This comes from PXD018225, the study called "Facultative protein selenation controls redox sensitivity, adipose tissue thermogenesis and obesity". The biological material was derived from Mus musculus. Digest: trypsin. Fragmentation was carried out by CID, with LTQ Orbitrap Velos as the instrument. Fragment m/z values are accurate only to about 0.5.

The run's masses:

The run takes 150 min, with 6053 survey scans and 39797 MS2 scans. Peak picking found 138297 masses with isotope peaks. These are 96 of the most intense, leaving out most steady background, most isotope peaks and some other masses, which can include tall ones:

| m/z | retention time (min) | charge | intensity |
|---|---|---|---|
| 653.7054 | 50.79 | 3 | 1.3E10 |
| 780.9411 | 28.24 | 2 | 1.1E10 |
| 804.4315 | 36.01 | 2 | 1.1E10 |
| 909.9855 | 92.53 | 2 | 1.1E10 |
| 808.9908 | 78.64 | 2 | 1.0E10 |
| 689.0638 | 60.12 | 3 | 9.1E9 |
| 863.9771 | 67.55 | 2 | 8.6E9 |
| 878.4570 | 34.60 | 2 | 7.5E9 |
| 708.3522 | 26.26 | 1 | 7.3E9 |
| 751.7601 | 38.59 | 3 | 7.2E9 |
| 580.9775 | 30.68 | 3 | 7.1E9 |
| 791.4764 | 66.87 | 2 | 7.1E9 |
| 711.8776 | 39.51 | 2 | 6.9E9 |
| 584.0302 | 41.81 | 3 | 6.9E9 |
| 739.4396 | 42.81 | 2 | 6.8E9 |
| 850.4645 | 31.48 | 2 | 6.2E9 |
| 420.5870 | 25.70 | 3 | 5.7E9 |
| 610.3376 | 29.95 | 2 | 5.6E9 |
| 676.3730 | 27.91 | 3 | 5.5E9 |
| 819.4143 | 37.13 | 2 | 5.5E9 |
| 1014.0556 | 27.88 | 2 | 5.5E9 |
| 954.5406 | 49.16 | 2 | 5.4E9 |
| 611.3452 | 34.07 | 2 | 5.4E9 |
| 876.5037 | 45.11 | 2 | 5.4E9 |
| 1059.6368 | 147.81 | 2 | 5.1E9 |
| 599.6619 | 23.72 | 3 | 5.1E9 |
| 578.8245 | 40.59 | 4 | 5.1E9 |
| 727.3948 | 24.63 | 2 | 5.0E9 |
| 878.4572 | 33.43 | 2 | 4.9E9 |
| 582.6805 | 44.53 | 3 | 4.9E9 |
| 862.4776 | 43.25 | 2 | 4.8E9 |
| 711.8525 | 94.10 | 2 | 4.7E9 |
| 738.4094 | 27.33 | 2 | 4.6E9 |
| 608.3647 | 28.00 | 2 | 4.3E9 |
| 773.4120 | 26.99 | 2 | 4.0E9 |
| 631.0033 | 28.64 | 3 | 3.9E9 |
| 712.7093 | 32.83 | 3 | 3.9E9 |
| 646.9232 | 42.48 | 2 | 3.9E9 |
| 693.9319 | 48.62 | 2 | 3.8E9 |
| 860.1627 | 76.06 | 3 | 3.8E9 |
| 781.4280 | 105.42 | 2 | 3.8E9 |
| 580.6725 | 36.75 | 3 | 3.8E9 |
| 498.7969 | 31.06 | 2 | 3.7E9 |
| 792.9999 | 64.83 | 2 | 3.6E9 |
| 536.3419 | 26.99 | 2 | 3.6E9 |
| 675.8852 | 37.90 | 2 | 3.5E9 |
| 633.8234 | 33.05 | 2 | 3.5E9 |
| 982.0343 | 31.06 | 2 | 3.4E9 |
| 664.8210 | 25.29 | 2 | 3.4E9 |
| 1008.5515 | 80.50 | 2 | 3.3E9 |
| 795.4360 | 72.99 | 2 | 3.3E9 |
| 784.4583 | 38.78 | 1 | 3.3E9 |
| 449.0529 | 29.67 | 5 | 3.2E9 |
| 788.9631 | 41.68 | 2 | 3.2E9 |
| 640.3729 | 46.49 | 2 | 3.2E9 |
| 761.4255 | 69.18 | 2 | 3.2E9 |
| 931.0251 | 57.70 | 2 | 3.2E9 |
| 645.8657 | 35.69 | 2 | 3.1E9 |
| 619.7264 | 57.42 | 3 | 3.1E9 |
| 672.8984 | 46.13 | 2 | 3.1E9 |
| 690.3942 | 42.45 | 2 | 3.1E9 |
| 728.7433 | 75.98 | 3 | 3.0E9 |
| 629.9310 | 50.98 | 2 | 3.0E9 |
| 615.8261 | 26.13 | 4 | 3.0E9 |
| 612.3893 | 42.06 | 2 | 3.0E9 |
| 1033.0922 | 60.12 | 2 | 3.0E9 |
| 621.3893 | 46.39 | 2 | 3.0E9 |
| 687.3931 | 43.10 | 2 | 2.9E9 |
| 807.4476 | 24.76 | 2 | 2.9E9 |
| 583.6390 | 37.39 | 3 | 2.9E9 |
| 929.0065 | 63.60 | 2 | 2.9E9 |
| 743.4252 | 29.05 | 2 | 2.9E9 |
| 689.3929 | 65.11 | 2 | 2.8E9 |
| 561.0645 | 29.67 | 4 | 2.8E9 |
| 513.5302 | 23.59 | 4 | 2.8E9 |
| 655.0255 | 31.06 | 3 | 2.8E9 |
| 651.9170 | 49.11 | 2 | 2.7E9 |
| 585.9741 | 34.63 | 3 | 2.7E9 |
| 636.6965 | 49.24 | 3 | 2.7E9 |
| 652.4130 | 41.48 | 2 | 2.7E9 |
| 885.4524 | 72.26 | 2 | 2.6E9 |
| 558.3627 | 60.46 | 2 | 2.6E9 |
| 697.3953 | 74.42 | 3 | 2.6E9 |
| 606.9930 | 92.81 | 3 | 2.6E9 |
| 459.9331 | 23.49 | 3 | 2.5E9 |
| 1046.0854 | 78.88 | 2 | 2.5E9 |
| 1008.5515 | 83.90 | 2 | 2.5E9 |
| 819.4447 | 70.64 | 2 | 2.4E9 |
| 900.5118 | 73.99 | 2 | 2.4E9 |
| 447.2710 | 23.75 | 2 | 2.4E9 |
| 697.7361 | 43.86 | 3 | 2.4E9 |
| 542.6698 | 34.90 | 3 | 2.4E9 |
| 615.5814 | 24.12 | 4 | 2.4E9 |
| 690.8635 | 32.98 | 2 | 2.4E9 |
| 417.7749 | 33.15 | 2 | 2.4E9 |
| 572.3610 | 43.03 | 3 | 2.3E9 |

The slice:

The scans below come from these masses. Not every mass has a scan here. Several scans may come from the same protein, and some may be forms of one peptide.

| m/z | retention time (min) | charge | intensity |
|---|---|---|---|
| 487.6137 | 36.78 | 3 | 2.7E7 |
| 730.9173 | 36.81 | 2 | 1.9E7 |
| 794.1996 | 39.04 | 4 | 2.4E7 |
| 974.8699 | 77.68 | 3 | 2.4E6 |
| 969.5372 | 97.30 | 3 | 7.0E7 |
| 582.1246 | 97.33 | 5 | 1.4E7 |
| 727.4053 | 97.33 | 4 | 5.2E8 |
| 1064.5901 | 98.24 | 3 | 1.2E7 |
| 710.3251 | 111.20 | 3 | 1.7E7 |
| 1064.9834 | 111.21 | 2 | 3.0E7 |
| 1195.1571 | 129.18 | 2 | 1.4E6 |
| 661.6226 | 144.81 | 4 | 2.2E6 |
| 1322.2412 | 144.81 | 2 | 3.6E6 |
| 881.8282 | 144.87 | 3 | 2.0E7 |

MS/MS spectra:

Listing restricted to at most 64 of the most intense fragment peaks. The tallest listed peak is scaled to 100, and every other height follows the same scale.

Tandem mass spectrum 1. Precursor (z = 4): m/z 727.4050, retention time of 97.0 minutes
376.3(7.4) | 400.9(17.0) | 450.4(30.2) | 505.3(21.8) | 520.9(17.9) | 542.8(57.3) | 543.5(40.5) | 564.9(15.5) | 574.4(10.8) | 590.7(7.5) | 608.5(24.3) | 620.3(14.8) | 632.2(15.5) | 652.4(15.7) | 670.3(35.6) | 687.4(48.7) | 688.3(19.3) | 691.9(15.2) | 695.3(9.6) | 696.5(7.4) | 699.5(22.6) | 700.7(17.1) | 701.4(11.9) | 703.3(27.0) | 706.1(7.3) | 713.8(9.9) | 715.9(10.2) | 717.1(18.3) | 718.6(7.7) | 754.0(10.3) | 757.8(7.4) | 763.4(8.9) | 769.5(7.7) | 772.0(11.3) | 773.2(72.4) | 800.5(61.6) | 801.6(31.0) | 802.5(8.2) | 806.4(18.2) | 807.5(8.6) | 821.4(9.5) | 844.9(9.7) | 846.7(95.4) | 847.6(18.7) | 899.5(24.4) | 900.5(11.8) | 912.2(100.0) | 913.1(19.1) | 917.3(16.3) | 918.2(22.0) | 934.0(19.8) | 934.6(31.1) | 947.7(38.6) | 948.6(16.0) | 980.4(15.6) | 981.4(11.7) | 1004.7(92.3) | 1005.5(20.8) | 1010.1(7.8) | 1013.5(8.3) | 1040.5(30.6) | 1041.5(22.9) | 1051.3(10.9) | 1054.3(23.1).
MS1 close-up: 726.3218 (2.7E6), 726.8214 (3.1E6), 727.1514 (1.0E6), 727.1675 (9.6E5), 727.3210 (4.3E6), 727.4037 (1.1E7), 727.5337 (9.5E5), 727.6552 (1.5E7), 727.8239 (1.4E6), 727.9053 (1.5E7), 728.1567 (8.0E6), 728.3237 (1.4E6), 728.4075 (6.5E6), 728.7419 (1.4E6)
Leading candidate: [+229.1629]-TDGALLVNAMFFK[+229.1629]PHWDEK[+229.1629] (99%)
Peak identities: y1 at 376.3, y2 at 505.3, y3 at 620.3, y4 at 806.4, y6 at 1040.5, y6²⁺ at 520.9, y7²⁺ at 699.5, y9²⁺ at 846.7, y10²⁺ at 912.2, y11²⁺ at 947.7, y12²⁺ at 1004.7, y12³⁺ at 670.3, y13²⁺ at 1054.3, b4 at 574.4, b5 at 687.4, b6 at 800.5, b7 at 899.5, b8 at 1013.5, b9²⁺ at 542.8, b13²⁺ at 934.0, b15²⁺ at 1051.3, b10²⁺ or y10³⁺ at 608.5, b5+i at 688.3, b6+i at 801.6, y4+i at 807.5, b7+i at 900.5, y6+i at 1041.5

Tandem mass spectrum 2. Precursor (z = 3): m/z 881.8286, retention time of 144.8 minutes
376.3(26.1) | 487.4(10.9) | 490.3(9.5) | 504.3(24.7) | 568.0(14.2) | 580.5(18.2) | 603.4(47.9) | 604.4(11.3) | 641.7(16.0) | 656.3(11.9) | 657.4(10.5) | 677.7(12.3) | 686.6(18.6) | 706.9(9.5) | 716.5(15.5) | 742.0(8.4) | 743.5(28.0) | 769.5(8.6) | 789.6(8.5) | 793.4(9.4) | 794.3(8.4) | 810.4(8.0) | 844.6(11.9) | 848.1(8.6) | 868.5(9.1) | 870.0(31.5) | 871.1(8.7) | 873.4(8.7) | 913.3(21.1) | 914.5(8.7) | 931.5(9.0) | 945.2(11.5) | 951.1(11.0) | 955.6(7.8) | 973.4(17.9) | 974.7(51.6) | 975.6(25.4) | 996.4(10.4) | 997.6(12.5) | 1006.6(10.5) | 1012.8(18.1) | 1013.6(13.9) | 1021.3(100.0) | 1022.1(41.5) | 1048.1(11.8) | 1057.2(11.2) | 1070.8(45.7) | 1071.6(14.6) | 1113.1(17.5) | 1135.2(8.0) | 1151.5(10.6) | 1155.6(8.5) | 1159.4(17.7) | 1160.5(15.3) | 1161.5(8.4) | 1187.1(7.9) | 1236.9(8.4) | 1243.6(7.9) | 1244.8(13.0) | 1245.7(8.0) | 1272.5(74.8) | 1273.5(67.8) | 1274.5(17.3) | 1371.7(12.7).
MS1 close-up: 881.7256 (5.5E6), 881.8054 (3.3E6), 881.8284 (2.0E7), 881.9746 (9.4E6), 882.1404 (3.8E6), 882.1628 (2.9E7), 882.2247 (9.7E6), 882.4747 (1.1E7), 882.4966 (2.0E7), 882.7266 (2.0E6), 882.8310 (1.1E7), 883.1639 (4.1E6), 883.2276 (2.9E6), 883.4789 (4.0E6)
Leading candidate: [+229.1629]-AAPC[+125.0477]IYWLPLTESQIVQK[+229.1629] (99%)
Peak identities: y1 at 376.3, y2 at 504.3, y3 at 603.4, y4 at 716.5, y5 at 844.6, y6 at 931.5, y10 at 1371.7, y10²⁺ at 686.6, b5 at 810.4, b6 at 973.4, b7 at 1159.4, b8 at 1272.5, b10²⁺ at 742.0, b15²⁺ at 1021.3, b16²⁺ at 1070.8, y6-NH3 at 914.5, b12-H2O²⁺ at 848.1, y3+i at 604.4, b7+i at 1160.5, b8+i at 1273.5

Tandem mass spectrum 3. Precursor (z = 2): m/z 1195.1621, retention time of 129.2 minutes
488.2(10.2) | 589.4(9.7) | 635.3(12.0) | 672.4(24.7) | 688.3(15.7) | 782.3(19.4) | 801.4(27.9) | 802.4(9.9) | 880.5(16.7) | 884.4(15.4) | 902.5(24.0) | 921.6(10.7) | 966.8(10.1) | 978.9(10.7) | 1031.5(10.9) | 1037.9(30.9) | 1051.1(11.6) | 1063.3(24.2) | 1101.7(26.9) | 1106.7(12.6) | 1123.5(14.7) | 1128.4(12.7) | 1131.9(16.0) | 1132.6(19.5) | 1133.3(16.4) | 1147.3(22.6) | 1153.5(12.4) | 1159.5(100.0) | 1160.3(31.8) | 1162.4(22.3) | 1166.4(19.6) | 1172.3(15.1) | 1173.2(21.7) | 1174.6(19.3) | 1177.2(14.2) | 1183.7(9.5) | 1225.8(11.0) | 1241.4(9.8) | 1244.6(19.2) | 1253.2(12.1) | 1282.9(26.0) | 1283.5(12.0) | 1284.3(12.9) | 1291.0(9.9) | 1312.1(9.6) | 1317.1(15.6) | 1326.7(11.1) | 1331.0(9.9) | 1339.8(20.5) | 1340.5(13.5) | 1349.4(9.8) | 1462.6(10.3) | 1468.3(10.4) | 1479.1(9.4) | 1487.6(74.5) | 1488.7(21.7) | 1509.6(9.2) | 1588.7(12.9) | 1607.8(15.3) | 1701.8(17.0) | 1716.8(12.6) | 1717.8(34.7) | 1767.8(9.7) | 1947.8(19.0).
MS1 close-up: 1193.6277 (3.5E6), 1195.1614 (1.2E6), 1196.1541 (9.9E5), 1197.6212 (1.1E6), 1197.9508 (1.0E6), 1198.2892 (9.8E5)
Leading candidate: [+229.1629]-EETVLTPVEVAIEDMQK[+229.1629] (90%)
Peak identities: y3 at 635.3, y7 at 1063.3, y8 at 1162.4, y11 at 1487.6, y12 at 1588.7, y13 at 1701.8, b2 at 488.2, b3 at 589.4, b4 at 688.3, b5 at 801.4, b6 at 902.5, b10 at 1326.7, b6-H2O at 884.4, b5+i at 802.4, y11+i at 1488.7

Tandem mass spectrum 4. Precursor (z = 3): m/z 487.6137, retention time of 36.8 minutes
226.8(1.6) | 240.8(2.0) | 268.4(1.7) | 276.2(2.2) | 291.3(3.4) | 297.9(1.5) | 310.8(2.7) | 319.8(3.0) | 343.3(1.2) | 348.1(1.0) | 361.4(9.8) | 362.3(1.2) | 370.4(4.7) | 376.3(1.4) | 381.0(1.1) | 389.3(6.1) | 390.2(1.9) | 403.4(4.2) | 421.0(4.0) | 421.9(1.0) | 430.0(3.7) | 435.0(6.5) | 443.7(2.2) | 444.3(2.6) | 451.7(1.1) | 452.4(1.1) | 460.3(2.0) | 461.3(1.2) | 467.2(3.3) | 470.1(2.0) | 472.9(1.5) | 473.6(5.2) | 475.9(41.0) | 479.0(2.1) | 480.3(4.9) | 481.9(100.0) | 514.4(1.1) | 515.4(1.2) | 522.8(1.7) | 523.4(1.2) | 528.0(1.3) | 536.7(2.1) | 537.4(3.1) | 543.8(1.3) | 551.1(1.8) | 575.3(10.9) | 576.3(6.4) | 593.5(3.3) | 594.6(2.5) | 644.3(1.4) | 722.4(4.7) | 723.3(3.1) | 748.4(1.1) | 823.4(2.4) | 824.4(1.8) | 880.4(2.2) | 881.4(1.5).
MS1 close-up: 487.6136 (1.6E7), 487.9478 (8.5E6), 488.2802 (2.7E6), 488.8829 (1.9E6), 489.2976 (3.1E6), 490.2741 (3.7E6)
Leading candidate: [+229.1629]-LHTGTFWLTR (99%)
Peak identities: y2 at 276.2, y3 at 389.3, y4 at 575.3, y5 at 722.4, y6 at 823.4, y7 at 880.4, b2 at 480.3, b3²⁺ at 291.3, b4²⁺ at 319.8, b5²⁺ at 370.4, b6²⁺ at 443.7, b7²⁺ at 536.7, b8²⁺ at 593.5, b5-H2O²⁺ or y5²⁺ at 361.4, precursor-H2O³⁺ at 481.9, y3+i at 390.2, y7+i at 881.4

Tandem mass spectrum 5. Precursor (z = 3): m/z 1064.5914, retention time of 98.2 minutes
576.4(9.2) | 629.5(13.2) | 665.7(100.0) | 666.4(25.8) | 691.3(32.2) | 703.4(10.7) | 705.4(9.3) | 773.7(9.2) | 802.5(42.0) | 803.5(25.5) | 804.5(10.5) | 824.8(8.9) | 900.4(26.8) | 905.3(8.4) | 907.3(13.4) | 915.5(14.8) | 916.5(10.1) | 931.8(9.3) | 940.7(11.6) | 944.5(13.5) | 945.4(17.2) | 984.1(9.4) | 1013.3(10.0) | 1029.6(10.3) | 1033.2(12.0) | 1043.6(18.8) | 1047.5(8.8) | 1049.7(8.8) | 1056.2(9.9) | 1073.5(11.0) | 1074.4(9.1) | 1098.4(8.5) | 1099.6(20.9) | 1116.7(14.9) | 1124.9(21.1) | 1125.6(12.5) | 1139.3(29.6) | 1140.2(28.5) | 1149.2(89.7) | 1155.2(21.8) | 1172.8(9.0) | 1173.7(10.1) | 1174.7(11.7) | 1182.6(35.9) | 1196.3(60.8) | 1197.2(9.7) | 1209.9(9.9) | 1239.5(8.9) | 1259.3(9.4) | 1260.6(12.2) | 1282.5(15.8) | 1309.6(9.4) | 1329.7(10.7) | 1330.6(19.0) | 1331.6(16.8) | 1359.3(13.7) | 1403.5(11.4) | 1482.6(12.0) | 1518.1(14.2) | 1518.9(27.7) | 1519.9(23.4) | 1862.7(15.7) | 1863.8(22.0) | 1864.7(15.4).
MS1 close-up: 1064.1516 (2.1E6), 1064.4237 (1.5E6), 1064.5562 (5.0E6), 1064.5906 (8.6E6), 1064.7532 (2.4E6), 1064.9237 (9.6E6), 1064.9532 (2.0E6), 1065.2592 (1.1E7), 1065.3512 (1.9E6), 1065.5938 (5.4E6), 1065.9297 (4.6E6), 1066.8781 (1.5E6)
Leading candidate: [+229.1629]-SALQSIN[+0.9840]EWASQTTDGK[+229.1629]LPEVTK[+229.1629] (95%)
Peak identities: y3 at 576.4, y4 at 705.4, y5 at 802.5, y6 at 915.5, y8 at 1329.7, y8²⁺ at 665.7, y16²⁺ at 1124.9, y17²⁺ at 1182.6, y19²⁺ at 1282.5, b4 at 629.5, b7 at 944.5, b8 at 1073.5, b10 at 1330.6, b15 at 1862.7, b17²⁺ at 1139.3, b12²⁺ or y10²⁺ at 773.7, y13²⁺ or b15²⁺ at 931.8, y5+i at 803.5, y6+i at 916.5, b8+i at 1074.4, b10+i at 1331.6, b15+i at 1863.8

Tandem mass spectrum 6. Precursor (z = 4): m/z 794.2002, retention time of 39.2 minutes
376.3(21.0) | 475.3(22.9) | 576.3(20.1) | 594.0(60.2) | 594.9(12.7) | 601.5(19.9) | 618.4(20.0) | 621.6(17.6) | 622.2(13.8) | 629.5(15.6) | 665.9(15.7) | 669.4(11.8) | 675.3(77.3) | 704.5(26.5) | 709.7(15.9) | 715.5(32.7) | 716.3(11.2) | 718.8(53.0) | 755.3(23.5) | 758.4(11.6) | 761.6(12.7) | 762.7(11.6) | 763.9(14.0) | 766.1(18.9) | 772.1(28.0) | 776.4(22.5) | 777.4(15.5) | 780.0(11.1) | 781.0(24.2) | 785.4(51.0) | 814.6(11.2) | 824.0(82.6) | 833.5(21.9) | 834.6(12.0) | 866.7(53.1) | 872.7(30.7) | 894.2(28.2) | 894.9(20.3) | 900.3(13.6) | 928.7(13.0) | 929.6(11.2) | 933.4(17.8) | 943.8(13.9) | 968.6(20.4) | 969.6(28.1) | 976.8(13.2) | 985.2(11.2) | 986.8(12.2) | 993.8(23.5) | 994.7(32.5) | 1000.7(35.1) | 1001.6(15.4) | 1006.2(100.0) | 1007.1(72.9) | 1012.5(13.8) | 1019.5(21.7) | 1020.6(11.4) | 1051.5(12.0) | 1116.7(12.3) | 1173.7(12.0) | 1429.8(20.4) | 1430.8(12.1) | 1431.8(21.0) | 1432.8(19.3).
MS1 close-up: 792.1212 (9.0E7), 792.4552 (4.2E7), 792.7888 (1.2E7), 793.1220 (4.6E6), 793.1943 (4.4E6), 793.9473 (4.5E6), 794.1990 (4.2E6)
Leading candidate: [+229.1629]-NQLK[+229.1629]EDQDK[+229.1629]VHMWEQTVK[+229.1629] isolated at M+1 (99%)
Peak identities: y1 at 376.3, y2 at 475.3, y3 at 576.3, y4 at 704.5, y5 at 833.5, y6 at 1019.5, y10²⁺ at 872.7, y13²⁺ at 1051.5, b6²⁺ at 594.0, b8 at 1429.8, b8²⁺ at 715.5, b9²⁺ at 894.2, b10²⁺ at 943.8, b11³⁺ at 675.3, b12³⁺ at 718.8, b14³⁺ at 824.0, b15³⁺ at 866.7, y12-H2O²⁺ at 985.2, y5+i at 834.6, y6+i at 1020.6, b8+i at 1430.8

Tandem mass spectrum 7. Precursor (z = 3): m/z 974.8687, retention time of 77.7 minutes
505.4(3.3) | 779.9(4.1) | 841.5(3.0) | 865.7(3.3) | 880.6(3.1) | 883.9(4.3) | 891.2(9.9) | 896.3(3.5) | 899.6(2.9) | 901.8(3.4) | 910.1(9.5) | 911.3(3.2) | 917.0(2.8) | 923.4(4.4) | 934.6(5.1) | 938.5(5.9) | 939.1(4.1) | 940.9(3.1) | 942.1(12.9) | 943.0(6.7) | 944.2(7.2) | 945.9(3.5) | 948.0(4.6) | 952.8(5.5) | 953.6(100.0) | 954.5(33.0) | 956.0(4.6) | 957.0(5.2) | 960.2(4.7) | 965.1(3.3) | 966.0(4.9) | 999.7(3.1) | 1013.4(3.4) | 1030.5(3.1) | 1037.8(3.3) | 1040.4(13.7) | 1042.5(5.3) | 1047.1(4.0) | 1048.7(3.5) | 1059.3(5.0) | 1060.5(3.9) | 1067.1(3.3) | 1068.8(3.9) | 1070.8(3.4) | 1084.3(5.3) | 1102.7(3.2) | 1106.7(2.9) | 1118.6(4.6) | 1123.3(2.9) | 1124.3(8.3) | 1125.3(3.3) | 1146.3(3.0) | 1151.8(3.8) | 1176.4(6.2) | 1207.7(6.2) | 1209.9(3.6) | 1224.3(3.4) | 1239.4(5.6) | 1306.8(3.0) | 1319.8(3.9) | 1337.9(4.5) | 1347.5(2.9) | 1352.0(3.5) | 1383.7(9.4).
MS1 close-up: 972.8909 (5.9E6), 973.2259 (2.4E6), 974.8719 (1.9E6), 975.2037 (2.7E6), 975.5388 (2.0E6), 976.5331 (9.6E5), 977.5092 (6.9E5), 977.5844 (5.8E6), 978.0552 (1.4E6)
Against scan 1, the neutral mass is about 15.99 Da heavier. Shared peaks include scan 1's b8 and y6. Moved by the same mass, divided by the ion's charge: that scan's b13²⁺ to 942.1.
Leading candidate: [+229.1629]-TDGALLVNAM[+15.9949]FFK[+229.1629]PHWDEK[+229.1629] (90%)
Peak identities: y6 at 1040.4, b8 at 1013.4, b9 at 1084.3, b13²⁺ at 942.1

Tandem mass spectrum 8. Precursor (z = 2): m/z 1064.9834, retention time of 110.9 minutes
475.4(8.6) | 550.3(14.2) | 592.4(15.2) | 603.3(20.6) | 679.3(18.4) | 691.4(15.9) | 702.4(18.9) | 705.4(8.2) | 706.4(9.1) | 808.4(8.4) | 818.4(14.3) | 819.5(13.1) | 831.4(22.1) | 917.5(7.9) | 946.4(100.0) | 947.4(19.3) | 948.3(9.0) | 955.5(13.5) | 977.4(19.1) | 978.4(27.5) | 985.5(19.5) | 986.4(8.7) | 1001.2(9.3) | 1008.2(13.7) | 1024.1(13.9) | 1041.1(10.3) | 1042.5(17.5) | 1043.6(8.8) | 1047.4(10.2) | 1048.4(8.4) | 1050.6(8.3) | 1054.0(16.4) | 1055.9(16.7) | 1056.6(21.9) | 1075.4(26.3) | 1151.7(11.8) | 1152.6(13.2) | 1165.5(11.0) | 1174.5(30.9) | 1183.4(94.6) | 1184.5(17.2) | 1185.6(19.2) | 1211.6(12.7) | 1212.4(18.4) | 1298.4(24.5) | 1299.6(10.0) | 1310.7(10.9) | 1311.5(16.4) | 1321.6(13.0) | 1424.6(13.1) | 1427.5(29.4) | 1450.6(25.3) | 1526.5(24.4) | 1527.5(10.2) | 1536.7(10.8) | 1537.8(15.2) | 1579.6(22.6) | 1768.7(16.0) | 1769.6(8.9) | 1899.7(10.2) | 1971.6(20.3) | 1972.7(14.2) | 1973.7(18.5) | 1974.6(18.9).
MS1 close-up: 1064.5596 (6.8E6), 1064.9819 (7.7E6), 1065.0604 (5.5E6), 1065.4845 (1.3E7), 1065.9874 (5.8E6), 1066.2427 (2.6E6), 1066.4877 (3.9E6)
Leading candidate: [+229.1629]-MNQVEDEVFEEFC[+125.0477]R (99%)
Peak identities: y3 at 550.3, y4 at 679.3, y5 at 808.4, y6 at 955.5, y8 at 1183.4, y8²⁺ at 592.4, y9 at 1298.4, y10 at 1427.5, y11 at 1526.5, y13 at 1768.7, b2 at 475.4, b3 at 603.3, b4 at 702.4, b5 at 831.4, b6 at 946.4, b7 at 1075.4, b8 at 1174.5, b9 at 1321.6, b10 at 1450.6, b11 at 1579.6, precursor-H2O²⁺ at 1055.9, b6+i at 947.4, y8+i at 1184.5, y9+i at 1299.6, y11+i at 1527.5, y13+i at 1769.6

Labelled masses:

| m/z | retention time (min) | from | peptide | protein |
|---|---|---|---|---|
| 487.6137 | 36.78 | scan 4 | [+229.1629]-LHTGTFWLTR | Lmf1 |
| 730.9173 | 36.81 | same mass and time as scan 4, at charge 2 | [+229.1629]-LHTGTFWLTR | Lmf1 |
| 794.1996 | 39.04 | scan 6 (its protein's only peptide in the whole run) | [+229.1629]-NQLK[+229.1629]EDQDK[+229.1629]VHMWEQTVK[+229.1629] isolated at M+1 | Smc1a (rests on one peptide) |
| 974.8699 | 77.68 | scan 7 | [+229.1629]-TDGALLVNAM[+15.9949]FFK[+229.1629]PHWDEK[+229.1629] | Serpinh1 |
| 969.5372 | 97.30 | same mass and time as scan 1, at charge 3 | [+229.1629]-TDGALLVNAMFFK[+229.1629]PHWDEK[+229.1629] | Serpinh1 |
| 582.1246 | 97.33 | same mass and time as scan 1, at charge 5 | [+229.1629]-TDGALLVNAMFFK[+229.1629]PHWDEK[+229.1629] | Serpinh1 |
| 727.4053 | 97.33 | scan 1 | [+229.1629]-TDGALLVNAMFFK[+229.1629]PHWDEK[+229.1629] | Serpinh1 |
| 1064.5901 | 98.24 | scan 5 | [+229.1629]-SALQSIN[+0.9840]EWASQTTDGK[+229.1629]LPEVTK[+229.1629] | Serpinh1 |
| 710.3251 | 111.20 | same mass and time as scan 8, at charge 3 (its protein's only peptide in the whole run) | [+229.1629]-MNQVEDEVFEEFC[+125.0477]R | Smc1a (rests on one peptide) |
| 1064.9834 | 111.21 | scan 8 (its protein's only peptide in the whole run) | [+229.1629]-MNQVEDEVFEEFC[+125.0477]R | Smc1a (rests on one peptide) |
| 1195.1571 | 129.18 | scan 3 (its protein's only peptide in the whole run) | [+229.1629]-EETVLTPVEVAIEDMQK[+229.1629] | Dock6 (rests on one peptide) |
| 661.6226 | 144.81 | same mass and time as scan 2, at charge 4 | [+229.1629]-AAPC[+125.0477]IYWLPLTESQIVQK[+229.1629] | Acin1 |
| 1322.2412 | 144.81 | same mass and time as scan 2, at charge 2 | [+229.1629]-AAPC[+125.0477]IYWLPLTESQIVQK[+229.1629] | Acin1 |
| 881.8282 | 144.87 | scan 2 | [+229.1629]-AAPC[+125.0477]IYWLPLTESQIVQK[+229.1629] | Acin1 |

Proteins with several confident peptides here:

- Scans 1, 5 and 7: 2 peptides of Serpin H1 (Serpinh1, P19324). These scans cover residues 167-189 and 194-212 of its 417 residues.
- Scans 6 and 8: 2 peptides of Structural maintenance of chromosomes protein 1A (Smc1a, Q9CU62). These scans cover residues 769-782 and 826-843 of its 1233 residues.